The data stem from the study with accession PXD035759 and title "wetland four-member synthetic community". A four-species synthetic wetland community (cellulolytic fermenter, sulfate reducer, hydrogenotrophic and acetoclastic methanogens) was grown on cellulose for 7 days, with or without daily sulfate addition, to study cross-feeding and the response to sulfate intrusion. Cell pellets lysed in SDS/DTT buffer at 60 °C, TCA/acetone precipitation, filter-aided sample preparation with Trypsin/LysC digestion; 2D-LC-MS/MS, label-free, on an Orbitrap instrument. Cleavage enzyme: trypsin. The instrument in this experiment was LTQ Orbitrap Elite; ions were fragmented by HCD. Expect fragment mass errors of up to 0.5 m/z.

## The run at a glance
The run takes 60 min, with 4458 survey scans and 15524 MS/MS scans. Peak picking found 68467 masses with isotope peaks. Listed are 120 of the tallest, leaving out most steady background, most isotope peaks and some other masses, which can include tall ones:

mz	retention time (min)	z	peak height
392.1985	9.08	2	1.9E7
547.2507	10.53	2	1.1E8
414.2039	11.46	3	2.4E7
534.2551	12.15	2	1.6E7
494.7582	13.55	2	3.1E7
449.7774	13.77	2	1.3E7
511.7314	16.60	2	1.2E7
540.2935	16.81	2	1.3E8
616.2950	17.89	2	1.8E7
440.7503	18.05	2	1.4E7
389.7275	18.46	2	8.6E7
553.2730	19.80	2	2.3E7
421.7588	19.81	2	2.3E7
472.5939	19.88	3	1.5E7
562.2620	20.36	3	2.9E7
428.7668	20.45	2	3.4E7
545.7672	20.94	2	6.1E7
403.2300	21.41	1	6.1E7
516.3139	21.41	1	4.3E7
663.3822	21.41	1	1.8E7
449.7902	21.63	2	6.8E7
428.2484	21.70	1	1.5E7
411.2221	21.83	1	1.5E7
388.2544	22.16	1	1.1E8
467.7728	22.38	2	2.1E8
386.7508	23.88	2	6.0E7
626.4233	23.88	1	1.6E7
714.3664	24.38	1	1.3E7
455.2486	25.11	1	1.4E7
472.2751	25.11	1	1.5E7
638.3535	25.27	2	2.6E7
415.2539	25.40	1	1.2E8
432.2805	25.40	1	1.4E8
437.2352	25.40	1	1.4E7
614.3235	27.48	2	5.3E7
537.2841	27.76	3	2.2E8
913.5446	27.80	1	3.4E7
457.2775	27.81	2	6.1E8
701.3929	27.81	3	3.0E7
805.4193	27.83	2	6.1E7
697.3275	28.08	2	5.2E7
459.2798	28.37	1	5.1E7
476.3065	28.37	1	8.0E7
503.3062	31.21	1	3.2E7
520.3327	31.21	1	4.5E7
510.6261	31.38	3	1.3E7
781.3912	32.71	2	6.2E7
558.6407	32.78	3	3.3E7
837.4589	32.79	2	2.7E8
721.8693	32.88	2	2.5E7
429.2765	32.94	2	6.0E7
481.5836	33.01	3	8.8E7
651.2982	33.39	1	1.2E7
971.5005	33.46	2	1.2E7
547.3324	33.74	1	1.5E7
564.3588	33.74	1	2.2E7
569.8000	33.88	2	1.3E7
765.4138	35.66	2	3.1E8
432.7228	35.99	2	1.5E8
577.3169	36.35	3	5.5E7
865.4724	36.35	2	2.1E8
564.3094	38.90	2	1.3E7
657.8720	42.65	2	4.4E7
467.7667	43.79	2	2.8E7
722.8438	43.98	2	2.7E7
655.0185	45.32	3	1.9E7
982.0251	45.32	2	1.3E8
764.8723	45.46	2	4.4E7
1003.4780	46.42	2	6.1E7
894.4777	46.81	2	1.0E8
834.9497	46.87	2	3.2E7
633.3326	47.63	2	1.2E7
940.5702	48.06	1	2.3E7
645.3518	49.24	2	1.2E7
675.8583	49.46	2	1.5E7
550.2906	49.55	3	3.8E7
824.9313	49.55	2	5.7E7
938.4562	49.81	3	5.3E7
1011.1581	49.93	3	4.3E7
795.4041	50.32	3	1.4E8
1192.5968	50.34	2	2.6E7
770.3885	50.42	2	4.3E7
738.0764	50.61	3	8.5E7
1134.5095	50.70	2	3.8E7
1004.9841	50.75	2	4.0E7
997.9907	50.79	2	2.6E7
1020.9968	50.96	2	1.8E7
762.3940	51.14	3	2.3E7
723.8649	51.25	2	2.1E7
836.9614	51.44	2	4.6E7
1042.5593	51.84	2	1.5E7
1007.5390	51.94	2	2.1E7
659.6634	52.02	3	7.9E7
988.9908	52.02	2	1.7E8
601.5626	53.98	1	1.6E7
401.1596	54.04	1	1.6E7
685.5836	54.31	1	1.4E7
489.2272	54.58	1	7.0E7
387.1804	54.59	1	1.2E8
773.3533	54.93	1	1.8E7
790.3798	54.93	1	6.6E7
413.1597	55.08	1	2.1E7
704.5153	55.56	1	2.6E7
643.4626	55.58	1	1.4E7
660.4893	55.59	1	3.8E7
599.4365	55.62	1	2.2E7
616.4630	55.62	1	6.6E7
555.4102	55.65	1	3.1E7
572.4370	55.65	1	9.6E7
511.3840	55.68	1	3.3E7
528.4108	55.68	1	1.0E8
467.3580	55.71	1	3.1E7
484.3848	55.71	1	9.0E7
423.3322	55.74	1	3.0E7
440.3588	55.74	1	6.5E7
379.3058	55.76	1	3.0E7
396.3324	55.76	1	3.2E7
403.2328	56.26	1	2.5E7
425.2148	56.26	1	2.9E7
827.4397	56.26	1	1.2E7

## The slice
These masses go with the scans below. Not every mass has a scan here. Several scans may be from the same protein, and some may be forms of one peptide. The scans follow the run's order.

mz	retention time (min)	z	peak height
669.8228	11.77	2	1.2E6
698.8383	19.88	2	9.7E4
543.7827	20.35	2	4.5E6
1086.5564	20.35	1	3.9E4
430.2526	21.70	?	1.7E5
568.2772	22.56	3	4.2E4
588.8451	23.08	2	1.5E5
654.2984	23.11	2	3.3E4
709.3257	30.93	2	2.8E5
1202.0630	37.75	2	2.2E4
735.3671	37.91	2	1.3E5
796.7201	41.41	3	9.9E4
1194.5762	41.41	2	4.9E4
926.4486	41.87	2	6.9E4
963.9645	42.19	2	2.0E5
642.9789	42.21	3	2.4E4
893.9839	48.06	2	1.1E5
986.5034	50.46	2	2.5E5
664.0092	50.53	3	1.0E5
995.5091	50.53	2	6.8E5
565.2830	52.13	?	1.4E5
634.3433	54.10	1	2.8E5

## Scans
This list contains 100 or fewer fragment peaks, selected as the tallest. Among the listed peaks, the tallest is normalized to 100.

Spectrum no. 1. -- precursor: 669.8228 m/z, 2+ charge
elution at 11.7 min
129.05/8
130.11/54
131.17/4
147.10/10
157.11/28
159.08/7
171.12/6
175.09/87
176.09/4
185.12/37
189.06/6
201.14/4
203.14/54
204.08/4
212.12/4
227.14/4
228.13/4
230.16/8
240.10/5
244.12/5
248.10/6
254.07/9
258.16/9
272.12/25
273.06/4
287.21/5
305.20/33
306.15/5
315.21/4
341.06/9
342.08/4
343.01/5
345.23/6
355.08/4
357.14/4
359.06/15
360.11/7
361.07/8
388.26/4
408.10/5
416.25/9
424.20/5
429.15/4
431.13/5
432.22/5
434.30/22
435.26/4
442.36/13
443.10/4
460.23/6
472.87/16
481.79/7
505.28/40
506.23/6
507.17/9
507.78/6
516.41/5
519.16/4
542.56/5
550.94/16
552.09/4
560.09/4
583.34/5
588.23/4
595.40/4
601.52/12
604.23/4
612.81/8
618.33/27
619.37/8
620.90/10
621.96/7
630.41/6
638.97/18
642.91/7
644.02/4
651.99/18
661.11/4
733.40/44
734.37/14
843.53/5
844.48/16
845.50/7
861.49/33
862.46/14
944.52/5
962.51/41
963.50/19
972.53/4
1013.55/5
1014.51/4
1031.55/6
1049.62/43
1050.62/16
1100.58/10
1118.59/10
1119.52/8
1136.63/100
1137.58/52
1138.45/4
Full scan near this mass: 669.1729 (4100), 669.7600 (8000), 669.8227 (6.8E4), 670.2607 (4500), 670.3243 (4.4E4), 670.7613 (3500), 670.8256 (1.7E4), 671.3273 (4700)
Top candidate: TTSSTQDLAEGTK - 99%
Protein: cellulase (Ccel_0649, B8I7A6)
Matched peaks:
y1-H2O: 129.05
y1-NH3: 130.11
y1: 147.10
a2: 175.09
b2-H2O: 185.12
b2: 203.14
y2-H2O: 230.16
y2: 248.10
b3-H2O: 272.12
y3-H2O: 287.21
y3: 305.20
y4-H2O: 416.25
y4: 434.30
y4 iso1: 435.26
b5-H2O: 460.23
y9-H2O^2: 472.87
y9^2: 481.79
y5: 505.28
y5 iso1: 506.23
b6-H2O: 588.23
y6: 618.33
y7: 733.40
y7 iso1: 734.37
y8-H2O: 843.53
y8-NH3: 844.48
y8-NH3 iso1: 845.50
y8: 861.49
y8 iso1: 862.46
y9-H2O: 944.52
y9: 962.51
y9 iso1: 963.50
y10-H2O: 1031.55
y10: 1049.62
y10 iso1: 1050.62
y11-H2O: 1118.59
y11: 1136.63
y11 iso1: 1137.58

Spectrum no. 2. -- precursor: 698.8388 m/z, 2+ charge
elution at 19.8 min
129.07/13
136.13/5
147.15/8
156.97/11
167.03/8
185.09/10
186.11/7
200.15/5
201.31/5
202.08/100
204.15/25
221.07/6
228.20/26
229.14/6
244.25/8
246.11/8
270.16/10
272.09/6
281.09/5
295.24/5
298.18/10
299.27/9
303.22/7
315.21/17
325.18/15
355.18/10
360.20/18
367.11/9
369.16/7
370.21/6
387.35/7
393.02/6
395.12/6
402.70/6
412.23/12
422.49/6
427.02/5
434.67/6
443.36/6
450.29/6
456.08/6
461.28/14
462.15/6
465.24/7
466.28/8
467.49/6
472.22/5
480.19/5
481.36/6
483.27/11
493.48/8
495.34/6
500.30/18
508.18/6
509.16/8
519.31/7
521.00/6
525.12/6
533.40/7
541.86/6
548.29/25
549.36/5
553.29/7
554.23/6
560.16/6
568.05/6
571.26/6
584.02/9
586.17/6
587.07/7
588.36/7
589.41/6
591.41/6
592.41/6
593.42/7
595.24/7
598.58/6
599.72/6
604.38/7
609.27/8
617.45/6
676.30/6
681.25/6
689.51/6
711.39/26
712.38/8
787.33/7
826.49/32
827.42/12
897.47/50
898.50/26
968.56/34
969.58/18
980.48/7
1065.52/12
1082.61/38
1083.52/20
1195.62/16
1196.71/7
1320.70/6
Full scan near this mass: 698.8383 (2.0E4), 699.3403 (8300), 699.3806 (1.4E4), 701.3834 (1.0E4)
Top candidate: SNLNAADYSTGVGK - 99%
Protein: Uncharacterized protein (Ccel_2789, B8I7L6)
Matched peaks:
y1-H2O: 129.07
imm(Y): 136.13
y1: 147.15
b2-NH3: 185.09
b2: 202.08
y2: 204.15
b3-NH3: 298.18
y3: 303.22
b3: 315.21
y4: 360.20
b4-NH3: 412.23
y5-H2O: 443.36
y5: 461.28
y5 iso1: 462.15
a5: 472.22
b5-NH3: 483.27
b5: 500.30
y11^2: 541.86
y6: 548.29
y6 iso1: 549.36
b6-H2O: 553.29
b6: 571.26
y7: 711.39
y7 iso1: 712.38
y8: 826.49
y8 iso1: 827.42
y9: 897.47
y9 iso1: 898.50
y10: 968.56
y10 iso1: 969.58
y11-NH3: 1065.52
y11: 1082.61
y11 iso1: 1083.52
y12: 1195.62
y12 iso1: 1196.71

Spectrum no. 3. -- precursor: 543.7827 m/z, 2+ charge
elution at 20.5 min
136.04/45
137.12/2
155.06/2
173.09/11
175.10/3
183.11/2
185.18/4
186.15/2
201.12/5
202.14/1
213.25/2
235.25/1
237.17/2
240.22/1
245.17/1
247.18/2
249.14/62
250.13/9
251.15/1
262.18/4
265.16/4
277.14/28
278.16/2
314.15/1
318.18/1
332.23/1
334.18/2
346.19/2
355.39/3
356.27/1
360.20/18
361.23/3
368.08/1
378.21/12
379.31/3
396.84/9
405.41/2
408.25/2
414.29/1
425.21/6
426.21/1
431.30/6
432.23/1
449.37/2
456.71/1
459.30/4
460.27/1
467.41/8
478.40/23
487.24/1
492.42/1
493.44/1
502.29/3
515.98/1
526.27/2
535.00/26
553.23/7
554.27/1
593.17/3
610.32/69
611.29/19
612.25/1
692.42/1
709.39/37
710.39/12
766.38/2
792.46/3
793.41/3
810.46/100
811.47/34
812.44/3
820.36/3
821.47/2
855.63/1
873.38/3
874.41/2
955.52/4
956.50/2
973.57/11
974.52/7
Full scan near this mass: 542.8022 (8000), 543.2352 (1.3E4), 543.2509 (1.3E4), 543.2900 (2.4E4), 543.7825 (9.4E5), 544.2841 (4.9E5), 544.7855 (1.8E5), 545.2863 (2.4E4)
Top candidate: LYTVGQYSR - 99%
Protein: cellulase (Ccel_0649, B8I7A6)
Matched peaks:
imm(Y): 136.04
y1: 175.10
a2: 249.14
y2: 262.18
b2: 277.14
y6^2: 355.39
b3-H2O: 360.20
b3: 378.21
b3 iso1: 379.31
y7-H2O^2: 396.84
y3: 425.21
y3 iso1: 426.21
b4-H2O: 459.30
b4-H2O iso1: 460.27
y8-H2O^2: 478.40
precursor-H2O^2: 535.00
y4: 553.23
y4 iso1: 554.27
y5: 610.32
y5 iso1: 611.29
y6: 709.39
y6 iso1: 710.39
y7-H2O: 792.46
y7-NH3: 793.41
y7: 810.46
y7 iso1: 811.47
y8-H2O: 955.52
y8: 973.57
y8 iso1: 974.52

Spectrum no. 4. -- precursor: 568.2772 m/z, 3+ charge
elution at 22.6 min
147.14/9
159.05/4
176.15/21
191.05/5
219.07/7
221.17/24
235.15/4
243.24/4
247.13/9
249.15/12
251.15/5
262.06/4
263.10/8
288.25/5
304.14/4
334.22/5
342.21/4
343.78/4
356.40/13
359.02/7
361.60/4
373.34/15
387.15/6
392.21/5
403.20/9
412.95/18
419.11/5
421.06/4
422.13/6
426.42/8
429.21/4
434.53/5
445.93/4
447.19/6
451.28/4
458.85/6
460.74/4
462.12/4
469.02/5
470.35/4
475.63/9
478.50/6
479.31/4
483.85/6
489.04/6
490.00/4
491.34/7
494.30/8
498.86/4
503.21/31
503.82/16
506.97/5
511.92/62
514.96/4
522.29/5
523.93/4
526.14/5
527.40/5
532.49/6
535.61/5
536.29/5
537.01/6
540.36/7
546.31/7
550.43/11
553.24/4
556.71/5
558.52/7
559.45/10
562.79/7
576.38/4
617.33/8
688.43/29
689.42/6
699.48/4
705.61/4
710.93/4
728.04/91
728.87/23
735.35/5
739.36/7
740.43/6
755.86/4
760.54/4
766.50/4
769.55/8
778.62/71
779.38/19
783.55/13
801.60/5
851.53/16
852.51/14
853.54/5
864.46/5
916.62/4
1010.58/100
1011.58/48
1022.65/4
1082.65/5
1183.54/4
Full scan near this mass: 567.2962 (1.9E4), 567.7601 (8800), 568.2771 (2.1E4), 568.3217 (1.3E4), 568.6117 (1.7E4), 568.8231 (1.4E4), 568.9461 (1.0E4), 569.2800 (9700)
Top candidate: FTGNRYIYSNNPEK - 99%
Protein: Uncharacterized protein (Ccel_2789, B8I7L6)
Matched peaks:
y1: 147.14
a2: 221.17
b2: 249.15
y3-NH3: 356.40
y3: 373.34
b4-NH3: 403.20
b5-NH3: 559.45
b5: 576.38
y6: 688.43
y6 iso1: 689.42
y11^2: 699.48
y12^2: 728.04
b6: 739.36
y13^2: 778.62
y7: 851.53

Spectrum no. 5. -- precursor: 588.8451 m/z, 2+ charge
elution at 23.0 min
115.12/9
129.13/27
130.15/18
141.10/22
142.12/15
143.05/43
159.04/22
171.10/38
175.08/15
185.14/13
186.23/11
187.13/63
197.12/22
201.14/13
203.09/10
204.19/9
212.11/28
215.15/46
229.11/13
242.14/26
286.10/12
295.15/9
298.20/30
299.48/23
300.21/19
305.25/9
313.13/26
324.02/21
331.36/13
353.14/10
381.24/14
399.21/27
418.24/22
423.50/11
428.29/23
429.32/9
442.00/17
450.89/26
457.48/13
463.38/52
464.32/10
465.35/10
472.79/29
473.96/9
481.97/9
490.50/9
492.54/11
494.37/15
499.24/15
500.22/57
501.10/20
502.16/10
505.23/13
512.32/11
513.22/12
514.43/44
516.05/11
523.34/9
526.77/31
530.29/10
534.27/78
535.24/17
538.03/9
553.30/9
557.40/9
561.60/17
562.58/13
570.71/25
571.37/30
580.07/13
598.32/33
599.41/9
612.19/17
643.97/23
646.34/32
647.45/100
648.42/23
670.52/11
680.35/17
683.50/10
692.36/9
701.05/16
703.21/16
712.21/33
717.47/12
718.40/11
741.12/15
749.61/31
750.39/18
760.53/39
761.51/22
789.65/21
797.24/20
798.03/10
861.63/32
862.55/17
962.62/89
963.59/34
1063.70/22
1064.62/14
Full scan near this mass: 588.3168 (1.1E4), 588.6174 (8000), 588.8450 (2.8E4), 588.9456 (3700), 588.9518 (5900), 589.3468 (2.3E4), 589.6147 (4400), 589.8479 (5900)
Top candidate: ITTTLIAGTTGK - 99%
Protein: Uncharacterized protein (Ccel_2789, B8I7L6)
Matched peaks:
y1-H2O: 129.13
a2: 187.13
b2-H2O: 197.12
b2: 215.15
b3-H2O: 298.20
y3: 305.25
b4-H2O: 399.21
y5: 463.38
y5 iso1: 464.32
y10^2: 481.97
b5-H2O: 512.32
b5: 530.29
y6: 534.27
y6 iso1: 535.24
precursor-H2O^2: 580.07
y7: 647.45
y7 iso1: 648.42
y8: 760.53
y8 iso1: 761.51
y9: 861.63
y9 iso1: 862.55
y10: 962.62
y10 iso1: 963.59
y11: 1063.70
y11 iso1: 1064.62

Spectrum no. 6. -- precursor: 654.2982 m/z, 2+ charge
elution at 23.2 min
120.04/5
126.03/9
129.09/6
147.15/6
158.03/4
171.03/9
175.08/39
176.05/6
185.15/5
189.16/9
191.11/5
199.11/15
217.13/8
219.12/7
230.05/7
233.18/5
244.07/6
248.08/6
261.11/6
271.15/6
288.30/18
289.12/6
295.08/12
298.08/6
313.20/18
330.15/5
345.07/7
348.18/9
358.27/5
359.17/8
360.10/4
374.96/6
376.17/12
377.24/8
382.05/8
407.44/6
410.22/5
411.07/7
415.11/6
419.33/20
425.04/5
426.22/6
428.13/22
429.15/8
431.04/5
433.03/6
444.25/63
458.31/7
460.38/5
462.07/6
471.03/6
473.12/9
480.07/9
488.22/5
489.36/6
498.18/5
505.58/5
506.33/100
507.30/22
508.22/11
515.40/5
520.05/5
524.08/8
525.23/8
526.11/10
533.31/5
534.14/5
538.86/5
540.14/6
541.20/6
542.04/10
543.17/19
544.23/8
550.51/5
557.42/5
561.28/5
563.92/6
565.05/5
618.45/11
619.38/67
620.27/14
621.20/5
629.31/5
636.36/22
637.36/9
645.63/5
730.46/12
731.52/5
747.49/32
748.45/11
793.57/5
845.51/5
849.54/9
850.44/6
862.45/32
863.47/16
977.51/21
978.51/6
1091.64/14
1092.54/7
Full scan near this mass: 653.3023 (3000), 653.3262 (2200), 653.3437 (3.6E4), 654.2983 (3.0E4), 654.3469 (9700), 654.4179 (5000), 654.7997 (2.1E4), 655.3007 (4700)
Top candidate: ESNDDQISMIR - 99%
Protein: cellulase (Ccel_0649, B8I7A6)
Matched peaks:
y1: 175.08
a2: 189.16
b2-H2O: 199.11
b2: 217.13
y2: 288.30
b3-H2O: 313.20
y3: 419.33
b4-H2O: 428.13
y4: 506.33
y4 iso1: 507.30
b5-H2O: 543.17
b5: 561.28
y5: 619.38
y5 iso1: 620.27
y6-NH3: 730.46
y6-NH3 iso1: 731.52
y6: 747.49
y6 iso1: 748.45
y7-NH3: 845.51
y7: 862.45
y7 iso1: 863.47
y8: 977.51
y8 iso1: 978.51
y9: 1091.64
y9 iso1: 1092.54

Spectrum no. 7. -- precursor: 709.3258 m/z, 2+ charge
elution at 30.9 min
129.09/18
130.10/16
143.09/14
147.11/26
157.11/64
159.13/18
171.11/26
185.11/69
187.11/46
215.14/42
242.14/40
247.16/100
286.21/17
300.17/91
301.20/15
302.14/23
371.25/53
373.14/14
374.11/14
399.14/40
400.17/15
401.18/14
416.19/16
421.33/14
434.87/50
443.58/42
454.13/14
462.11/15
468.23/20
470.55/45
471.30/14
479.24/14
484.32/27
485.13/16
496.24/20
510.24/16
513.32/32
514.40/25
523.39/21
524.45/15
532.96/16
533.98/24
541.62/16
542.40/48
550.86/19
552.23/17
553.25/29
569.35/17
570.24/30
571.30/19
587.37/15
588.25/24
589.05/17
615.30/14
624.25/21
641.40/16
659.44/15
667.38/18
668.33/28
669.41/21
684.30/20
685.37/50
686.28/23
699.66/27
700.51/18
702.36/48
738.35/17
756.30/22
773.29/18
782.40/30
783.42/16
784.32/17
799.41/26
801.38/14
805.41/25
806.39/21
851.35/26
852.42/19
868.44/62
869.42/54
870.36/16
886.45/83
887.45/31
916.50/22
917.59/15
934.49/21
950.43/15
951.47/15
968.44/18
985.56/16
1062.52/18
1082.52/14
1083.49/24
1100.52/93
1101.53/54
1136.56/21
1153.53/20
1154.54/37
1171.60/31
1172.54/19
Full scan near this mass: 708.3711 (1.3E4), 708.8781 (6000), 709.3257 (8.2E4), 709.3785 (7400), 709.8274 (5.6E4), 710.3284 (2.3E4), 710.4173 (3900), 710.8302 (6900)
Top candidate: LADVNGDNSVDAID - 99%
Protein: cellulase (Ccel_0649, B8I7A6)
Matched peaks:
a2: 157.11
b2: 185.11
y2: 247.16
b3: 300.17
a4: 371.25
b4: 399.14
b4 iso1: 400.17
b5-NH3: 496.24
b5: 513.32
b6-H2O: 552.23
b6-NH3: 553.25
b6: 570.24
b7-H2O: 667.38
b7-NH3: 668.33
b7: 685.37
b7 iso1: 686.28
b8-NH3: 782.40
b8-NH3 iso1: 783.42
b8: 799.41
b9-H2O: 868.44
b9: 886.45
b9 iso1: 887.45
b10-NH3: 968.44
b10: 985.56
b11-H2O: 1082.52
b11-NH3: 1083.49
b11: 1100.52
b11 iso1: 1101.53
b12-H2O: 1153.53
b12-NH3: 1154.54
b12: 1171.60
b12 iso1: 1172.54

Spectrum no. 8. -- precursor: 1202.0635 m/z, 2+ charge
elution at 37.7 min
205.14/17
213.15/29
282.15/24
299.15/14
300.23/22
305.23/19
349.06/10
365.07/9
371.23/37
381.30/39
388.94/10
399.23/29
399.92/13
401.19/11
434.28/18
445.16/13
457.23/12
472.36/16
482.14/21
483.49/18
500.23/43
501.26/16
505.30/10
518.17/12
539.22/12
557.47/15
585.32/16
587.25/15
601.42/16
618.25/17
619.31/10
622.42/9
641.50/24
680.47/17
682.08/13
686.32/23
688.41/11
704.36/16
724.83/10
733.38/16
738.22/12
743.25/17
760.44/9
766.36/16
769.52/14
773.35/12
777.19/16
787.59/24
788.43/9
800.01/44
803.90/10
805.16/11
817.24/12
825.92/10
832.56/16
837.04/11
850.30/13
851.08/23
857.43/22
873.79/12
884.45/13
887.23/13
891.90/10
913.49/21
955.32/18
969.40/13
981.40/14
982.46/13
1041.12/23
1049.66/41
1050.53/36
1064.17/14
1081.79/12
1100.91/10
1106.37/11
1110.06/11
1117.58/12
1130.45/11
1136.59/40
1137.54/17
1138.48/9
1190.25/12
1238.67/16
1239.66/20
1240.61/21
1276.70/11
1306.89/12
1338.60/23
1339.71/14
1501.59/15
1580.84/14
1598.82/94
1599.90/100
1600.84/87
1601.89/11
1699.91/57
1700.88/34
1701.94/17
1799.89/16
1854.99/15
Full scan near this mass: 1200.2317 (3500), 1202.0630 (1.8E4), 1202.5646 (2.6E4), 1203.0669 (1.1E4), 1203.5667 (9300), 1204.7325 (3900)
Against scan 1, this peptide measures about 1064.48 Da heavier. Shared peaks include scan 1's y3, y4, y5, y6, y7 and y11.
Top candidate: GFTPDSVTPYTTSSTQDLAEGTK - 99%
Protein: cellulase (Ccel_0649, B8I7A6)
Matched peaks:
b2: 205.14
y3: 305.23
y4: 434.28
b5-H2O: 500.23
b5-H2O iso1: 501.26
y5: 505.30
b5: 518.17
b6-H2O: 587.25
y6-NH3: 601.42
y6: 618.25
b7-H2O: 686.32
b7: 704.36
y7: 733.38
y15^2: 800.01
b9-H2O: 884.45
y10 or y20^2: 1049.66
y11: 1136.59
y11 iso1: 1137.54
a12: 1239.66
y13: 1338.60
y13 iso1: 1339.71
y15-H2O: 1580.84
y15: 1598.82
y15 iso1: 1599.90
y16: 1699.91
y16 iso1: 1700.88

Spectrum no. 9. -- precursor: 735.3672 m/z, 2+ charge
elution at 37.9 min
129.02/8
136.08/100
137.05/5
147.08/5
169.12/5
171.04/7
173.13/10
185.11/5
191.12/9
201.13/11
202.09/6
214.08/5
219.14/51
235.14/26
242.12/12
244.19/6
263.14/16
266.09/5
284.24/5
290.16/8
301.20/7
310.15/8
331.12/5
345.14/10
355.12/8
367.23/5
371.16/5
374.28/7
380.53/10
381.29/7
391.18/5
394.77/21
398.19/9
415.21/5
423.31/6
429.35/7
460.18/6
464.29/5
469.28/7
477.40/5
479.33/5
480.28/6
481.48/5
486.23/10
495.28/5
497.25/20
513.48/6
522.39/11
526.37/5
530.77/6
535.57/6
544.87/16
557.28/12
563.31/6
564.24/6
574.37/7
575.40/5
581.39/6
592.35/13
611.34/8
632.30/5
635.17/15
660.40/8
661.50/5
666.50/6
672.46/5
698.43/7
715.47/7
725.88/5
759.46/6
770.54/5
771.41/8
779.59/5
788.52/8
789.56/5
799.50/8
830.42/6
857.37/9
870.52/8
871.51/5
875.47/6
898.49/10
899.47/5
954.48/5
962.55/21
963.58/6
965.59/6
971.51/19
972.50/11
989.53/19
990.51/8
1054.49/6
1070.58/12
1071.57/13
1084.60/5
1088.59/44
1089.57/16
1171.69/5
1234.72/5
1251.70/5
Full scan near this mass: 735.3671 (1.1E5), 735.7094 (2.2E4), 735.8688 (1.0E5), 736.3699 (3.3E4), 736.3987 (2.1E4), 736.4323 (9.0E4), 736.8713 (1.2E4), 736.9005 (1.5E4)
Top candidate: FAATSNPVSNVYVT - 99%
Protein: cellulase (Ccel_0649, B8I7A6)
Matched peaks:
imm(Y): 136.08
a2: 191.12
b2-H2O or y2-H2O: 201.13
y2 or b2: 219.14
b3: 290.16
b4: 391.18
b5-H2O: 460.18
a6: 564.24
b6-H2O: 574.37
b6: 592.35
b8-NH3: 771.41
b8: 788.52
b8 iso1: 789.56
b9-H2O: 857.37
b9: 875.47
b10-H2O: 971.51
b10: 989.53
b10 iso1: 990.51
b11-H2O: 1070.58
b11-NH3: 1071.57
b11: 1088.59
b11 iso1: 1089.57

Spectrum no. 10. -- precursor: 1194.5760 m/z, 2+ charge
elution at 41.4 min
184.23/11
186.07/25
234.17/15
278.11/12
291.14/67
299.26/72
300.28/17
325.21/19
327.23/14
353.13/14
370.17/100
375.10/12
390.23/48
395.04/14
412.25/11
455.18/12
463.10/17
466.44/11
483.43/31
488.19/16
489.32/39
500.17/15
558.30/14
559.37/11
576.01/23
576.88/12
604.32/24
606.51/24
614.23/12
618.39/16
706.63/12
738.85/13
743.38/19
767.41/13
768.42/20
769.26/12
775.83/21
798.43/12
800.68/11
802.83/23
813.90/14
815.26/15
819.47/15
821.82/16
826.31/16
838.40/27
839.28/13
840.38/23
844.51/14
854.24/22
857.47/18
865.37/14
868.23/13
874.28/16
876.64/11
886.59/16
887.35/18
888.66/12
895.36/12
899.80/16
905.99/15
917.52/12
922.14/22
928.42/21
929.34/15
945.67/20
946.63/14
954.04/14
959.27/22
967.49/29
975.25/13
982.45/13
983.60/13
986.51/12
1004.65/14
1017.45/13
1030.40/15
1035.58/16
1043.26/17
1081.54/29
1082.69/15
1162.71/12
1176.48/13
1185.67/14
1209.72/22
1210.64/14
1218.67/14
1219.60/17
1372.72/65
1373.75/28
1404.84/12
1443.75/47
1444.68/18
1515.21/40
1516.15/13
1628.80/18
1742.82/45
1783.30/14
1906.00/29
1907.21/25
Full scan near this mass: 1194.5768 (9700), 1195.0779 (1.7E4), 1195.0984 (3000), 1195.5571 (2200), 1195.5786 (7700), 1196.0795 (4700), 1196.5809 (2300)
Top candidate: ANIAIYNNAAYQNEAYDVVGSK - 99%
Protein: Uncharacterized protein (Ccel_2789, B8I7L6)
Matched peaks:
b2: 186.07
y2: 234.17
y3: 291.14
b3: 299.26
b4-NH3: 353.13
b4: 370.17
y4: 390.23
a5: 455.18
b5: 483.43
y5: 489.32
y6: 604.32
a6: 618.39
b7-NH3: 743.38
y7: 767.41
y8: 838.40
y8 iso1: 839.28
b8-NH3: 857.47
b8: 874.28
a9: 917.52
b9-NH3: 928.42
b9-NH3 iso1: 929.34
b9: 945.67
b9 iso1: 946.63
y9: 967.49
y10: 1081.54
y10 iso1: 1082.69
precursor-H2O^2: 1185.67
y11: 1209.72
y11 iso1: 1210.64
y12: 1372.72
y12 iso1: 1373.75
y13: 1443.75
y13 iso1: 1444.68
y15: 1628.80
y16: 1742.82
y17: 1906.00

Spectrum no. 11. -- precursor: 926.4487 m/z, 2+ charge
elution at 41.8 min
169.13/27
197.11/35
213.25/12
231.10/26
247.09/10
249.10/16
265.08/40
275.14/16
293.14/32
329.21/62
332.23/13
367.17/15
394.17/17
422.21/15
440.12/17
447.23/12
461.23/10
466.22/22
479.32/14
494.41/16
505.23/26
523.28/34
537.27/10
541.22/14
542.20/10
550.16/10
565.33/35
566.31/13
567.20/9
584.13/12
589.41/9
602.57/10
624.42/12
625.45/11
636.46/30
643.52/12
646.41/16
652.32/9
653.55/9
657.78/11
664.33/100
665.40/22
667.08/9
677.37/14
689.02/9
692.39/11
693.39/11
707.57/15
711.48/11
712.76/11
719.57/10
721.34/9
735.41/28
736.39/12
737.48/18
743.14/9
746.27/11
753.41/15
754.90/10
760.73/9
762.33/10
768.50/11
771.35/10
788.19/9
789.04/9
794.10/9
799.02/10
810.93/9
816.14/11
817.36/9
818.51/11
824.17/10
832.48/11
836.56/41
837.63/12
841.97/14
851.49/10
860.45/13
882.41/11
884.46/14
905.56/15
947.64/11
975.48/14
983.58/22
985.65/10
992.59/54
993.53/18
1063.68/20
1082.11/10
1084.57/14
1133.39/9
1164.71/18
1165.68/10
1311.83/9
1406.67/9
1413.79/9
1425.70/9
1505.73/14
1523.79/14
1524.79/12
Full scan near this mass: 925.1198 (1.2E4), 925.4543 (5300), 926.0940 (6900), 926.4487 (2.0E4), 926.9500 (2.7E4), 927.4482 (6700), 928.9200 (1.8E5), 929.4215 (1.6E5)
Top candidate: EYFTFTAPTTGHAVPVN - 99%
Protein: Uncharacterized protein (Ccel_2789, B8I7L6)
Matched peaks:
a2: 265.08
b2-H2O: 275.14
b2: 293.14
y3: 329.21
b3-H2O: 422.21
b3: 440.12
b4-H2O: 523.28
b4: 541.22
y6: 636.46
y7: 693.39
b6-H2O: 771.35
a7: 832.48
b7: 860.45
y10: 992.59
y10 iso1: 993.53
y11: 1063.68
y12: 1164.71
y12 iso1: 1165.68
y13: 1311.83
b13-H2O: 1406.67
b14-H2O: 1505.73
b14: 1523.79
b14 iso1: 1524.79

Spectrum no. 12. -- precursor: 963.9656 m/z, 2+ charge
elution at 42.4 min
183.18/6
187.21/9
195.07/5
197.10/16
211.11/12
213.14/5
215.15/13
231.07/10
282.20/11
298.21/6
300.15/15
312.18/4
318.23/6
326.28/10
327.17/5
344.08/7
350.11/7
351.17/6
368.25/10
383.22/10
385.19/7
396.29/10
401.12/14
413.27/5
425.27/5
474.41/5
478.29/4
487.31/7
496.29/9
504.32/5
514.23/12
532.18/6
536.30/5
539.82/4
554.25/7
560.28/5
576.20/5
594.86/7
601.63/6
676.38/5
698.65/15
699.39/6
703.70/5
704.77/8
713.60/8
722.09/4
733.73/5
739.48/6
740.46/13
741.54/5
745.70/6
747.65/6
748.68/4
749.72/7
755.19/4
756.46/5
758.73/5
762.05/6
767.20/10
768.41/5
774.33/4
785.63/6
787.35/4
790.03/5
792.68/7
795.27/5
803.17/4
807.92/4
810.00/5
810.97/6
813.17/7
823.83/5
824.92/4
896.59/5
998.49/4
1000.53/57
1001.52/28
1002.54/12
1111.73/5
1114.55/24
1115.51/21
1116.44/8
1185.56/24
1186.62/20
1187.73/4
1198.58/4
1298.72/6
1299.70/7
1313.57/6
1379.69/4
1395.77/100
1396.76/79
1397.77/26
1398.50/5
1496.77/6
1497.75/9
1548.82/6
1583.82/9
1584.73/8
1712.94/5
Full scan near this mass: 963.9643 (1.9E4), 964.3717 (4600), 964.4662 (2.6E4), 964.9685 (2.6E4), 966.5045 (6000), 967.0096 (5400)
Top candidate: ITESTPLANPYWEYSR - 99%
Protein: NAD-dependent epimerase/dehydratase (Ccel_0673, B8I7C9)
Matched peaks:
a2: 187.21
b2-H2O: 197.10
b2: 215.15
b3-H2O: 326.28
b4-H2O: 413.27
y3: 425.27
a5: 504.32
b5-H2O: 514.23
b5: 532.18
y4-H2O: 536.30
y4: 554.25
y11^2: 698.65
y5: 740.46
y5 iso1: 741.54
y7: 1000.53
y7 iso1: 1001.52
y8: 1114.55
y8 iso1: 1115.51
y9: 1185.56
y9 iso1: 1186.62
y10: 1298.72
y11: 1395.77
y11 iso1: 1396.76
y12: 1496.77
y13: 1583.82
y13 iso1: 1584.73
y14: 1712.94

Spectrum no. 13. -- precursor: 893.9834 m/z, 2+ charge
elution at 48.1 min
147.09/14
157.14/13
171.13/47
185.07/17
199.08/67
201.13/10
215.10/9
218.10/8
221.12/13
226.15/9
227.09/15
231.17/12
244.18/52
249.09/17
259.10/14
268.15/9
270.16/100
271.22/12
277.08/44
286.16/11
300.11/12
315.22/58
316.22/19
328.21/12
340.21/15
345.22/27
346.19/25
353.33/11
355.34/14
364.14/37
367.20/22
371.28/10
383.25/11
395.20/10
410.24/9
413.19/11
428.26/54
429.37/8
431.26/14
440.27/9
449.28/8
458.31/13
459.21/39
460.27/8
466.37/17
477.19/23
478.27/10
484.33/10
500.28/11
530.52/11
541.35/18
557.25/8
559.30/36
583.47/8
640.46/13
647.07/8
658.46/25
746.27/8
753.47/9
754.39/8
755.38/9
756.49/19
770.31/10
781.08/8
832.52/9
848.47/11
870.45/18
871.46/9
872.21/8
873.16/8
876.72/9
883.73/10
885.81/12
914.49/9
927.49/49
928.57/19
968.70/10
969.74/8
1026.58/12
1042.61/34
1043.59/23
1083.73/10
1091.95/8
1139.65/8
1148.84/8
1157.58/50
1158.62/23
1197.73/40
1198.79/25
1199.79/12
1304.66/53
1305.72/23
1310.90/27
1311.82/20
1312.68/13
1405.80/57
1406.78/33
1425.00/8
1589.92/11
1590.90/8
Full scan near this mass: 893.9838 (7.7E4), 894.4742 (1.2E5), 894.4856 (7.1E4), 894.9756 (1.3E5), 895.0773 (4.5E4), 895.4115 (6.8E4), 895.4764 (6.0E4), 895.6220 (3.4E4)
Top candidate: M(+15.99)ESIINDNVTLILPAK - 98%
Protein: Putative anti-sigma regulatory factor, serine/threonine protein kinase (Ccel_0399, B8I5W7)
Matched peaks:
y1: 147.09
y2-NH3: 201.13
y2: 218.10
a2: 249.09
b2-H2O: 259.10
b2: 277.08
y3: 315.22
b3: 364.14
y4-H2O: 410.24
y4: 428.26
y4 iso1: 429.37
a4: 449.28
b4-H2O: 459.21
b4-H2O iso1: 460.27
b4: 477.19
b4 iso1: 478.27
y5: 541.35
y12-H2O^2: 647.07
y7: 755.38
y9: 968.70
y10: 1083.73
y11: 1197.73
y11 iso1: 1198.79
y12: 1310.90
y12 iso1: 1311.82

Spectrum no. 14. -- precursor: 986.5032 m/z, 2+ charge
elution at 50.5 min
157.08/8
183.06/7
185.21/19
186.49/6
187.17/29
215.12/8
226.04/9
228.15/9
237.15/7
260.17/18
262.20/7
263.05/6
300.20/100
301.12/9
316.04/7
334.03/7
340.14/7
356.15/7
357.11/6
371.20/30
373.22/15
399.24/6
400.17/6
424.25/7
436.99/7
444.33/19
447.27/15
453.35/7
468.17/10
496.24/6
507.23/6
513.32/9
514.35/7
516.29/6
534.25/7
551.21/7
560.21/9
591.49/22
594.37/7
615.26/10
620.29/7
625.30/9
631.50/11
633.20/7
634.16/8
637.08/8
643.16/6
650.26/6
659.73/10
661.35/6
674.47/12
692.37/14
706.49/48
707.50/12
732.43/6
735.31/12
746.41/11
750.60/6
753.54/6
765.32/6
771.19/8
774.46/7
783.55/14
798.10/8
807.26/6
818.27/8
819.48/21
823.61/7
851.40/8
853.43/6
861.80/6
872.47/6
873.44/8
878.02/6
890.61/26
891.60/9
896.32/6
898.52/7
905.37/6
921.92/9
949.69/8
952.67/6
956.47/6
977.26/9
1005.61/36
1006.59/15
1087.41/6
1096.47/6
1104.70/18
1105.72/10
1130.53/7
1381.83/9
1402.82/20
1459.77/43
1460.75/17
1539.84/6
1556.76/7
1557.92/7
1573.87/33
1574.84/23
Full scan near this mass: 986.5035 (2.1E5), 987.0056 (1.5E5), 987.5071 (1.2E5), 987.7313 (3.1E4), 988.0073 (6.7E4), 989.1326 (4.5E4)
Against scan 7, this peptide measures about 554.35 Da heavier. The peaks in common include that scan's b2, b3, b4 and b5.
Top candidate: LADVNGD(-18.01)NSVDAIDFALIK - 65%; alternatively LADVNGDNS(-18.01)VDAIDFALIK - 20%
These differ only in where the modification sits.
Protein: cellulase (Ccel_0649, B8I7A6)
Matched peaks, taking the likeliest candidate:
b2: 185.21
y2: 260.17
b3: 300.20
a4: 371.20
y3: 373.22
b4: 399.24
y4: 444.33
b5-NH3: 496.24
b5: 513.32
y5: 591.49
b7-NH3: 650.26
y6: 706.49
y6 iso1: 707.50
a8: 753.54
y7: 819.48
b9-NH3: 851.40
y8: 890.61
y8 iso1: 891.60
y9: 1005.61
y9 iso1: 1006.59
y10: 1104.70
y10 iso1: 1105.72
b14: 1381.83
y13: 1402.82
y14: 1459.77
y14 iso1: 1460.75
y15-NH3: 1556.76
y15-NH3 iso1: 1557.92
y15: 1573.87
y15 iso1: 1574.84

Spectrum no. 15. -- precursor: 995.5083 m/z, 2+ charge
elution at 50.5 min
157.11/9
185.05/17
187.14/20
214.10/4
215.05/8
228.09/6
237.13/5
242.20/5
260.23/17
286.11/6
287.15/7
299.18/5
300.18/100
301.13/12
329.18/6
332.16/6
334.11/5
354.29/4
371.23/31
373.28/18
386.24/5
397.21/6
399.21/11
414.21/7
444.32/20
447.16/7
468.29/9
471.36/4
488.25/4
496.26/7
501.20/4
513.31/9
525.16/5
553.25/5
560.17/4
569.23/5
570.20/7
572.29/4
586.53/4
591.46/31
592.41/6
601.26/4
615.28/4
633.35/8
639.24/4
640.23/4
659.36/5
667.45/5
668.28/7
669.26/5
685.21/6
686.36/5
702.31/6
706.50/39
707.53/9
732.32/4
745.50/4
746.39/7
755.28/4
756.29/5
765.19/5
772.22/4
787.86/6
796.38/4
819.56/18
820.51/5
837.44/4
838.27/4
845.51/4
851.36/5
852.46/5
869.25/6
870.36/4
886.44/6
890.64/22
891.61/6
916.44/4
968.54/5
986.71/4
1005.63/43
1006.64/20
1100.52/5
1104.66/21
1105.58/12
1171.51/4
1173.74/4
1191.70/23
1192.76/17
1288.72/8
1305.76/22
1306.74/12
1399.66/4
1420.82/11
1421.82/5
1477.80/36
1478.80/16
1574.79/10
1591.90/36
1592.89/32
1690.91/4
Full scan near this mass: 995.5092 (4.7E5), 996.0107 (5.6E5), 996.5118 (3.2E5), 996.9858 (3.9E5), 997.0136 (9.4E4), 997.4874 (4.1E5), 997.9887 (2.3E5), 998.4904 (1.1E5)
Compared with scan 7, this peptide measures about 572.37 Da heavier. Shared peaks include scan 7's b3, b4, b5, b6, b7, b9, b11 and b12. Shifted by that mass: scan 7's y2 to 819.56 (y7 here).
Top candidate: LADVNGDNSVDAIDFALIK - 99%
Protein: cellulase (Ccel_0649, B8I7A6)
Matched peaks:
a2: 157.11
b2: 185.05
y2-H2O: 242.20
y2: 260.23
b3: 300.18
a4: 371.23
y3: 373.28
b4: 399.21
y4: 444.32
b5-NH3: 496.26
b5: 513.31
b6-NH3: 553.25
b6: 570.20
y5: 591.46
y5 iso1: 592.41
b7-H2O: 667.45
b7-NH3: 668.28
b7: 685.21
y6: 706.50
y6 iso1: 707.53
y7: 819.56
y7 iso1: 820.51
b9: 886.44
y8: 890.64
y8 iso1: 891.61
b10-NH3: 968.54
precursor-H2O^2: 986.71
y9: 1005.63
y9 iso1: 1006.64
b11: 1100.52
y10: 1104.66
y10 iso1: 1105.58
b12: 1171.51
y11-H2O: 1173.74
y11: 1191.70
y11 iso1: 1192.76
y12-NH3: 1288.72
y12: 1305.76
y12 iso1: 1306.74
b14: 1399.66
y13: 1420.82
y13 iso1: 1421.82
y14: 1477.80
y14 iso1: 1478.80
y15-NH3: 1574.79
y15: 1591.90
y15 iso1: 1592.89
y16: 1690.91

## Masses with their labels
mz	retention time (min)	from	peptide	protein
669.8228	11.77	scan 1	TTSSTQDLAEGTK	cellulase (B8I7A6)
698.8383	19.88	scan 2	SNLNAADYSTGVGK	Uncharacterized protein (B8I7L6)
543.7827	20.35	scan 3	LYTVGQYSR	cellulase (B8I7A6)
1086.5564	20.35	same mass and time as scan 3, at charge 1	LYTVGQYSR	cellulase (B8I7A6)
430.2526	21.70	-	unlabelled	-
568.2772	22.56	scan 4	FTGNRYIYSNNPEK	Uncharacterized protein (B8I7L6)
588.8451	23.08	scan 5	ITTTLIAGTTGK	Uncharacterized protein (B8I7L6)
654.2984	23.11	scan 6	ESNDDQISMIR	cellulase (B8I7A6)
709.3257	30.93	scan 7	LADVNGDNSVDAID	cellulase (B8I7A6)
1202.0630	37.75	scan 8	GFTPDSVTPYTTSSTQDLAEGTK	cellulase (B8I7A6)
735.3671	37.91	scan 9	FAATSNPVSNVYVT	cellulase (B8I7A6)
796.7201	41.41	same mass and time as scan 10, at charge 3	ANIAIYNNAAYQNEAYDVVGSK	Uncharacterized protein (B8I7L6)
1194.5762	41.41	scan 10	ANIAIYNNAAYQNEAYDVVGSK	Uncharacterized protein (B8I7L6)
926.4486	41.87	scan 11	EYFTFTAPTTGHAVPVN	Uncharacterized protein (B8I7L6)
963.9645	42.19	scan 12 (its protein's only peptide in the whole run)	ITESTPLANPYWEYSR	NAD-dependent epimerase/dehydratase (B8I7C9) (rests on one peptide)
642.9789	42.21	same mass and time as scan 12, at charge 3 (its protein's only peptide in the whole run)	ITESTPLANPYWEYSR	NAD-dependent epimerase/dehydratase (B8I7C9) (rests on one peptide)
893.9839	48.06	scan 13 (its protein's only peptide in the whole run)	M(+15.99)ESIINDNVTLILPAK	Putative anti-sigma regulatory factor, serine/threonine protein kinase (B8I5W7) (rests on one peptide)
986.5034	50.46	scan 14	LADVNGD(-18.01)NSVDAIDFALIK (site uncertain)	cellulase (B8I7A6)
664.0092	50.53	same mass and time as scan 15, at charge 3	LADVNGDNSVDAIDFALIK	cellulase (B8I7A6)
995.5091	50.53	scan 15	LADVNGDNSVDAIDFALIK	cellulase (B8I7A6)
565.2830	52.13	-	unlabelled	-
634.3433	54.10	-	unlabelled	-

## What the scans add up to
- Scans 1, 3, 6, 7, 8, 9, 14 and 15: 7 peptides of cellulase (Ccel_0649, B8I7A6). These scans cover residues 117-127, 353-361, 370-383, 413-435 and 502-520 of its 532 residues.
- Scans 2, 4, 5, 10 and 11: 5 peptides of Uncharacterized protein (Ccel_2789, B8I7L6). These scans cover residues 39-64, 105-126, 153-166 and 354-370 of its 370 residues.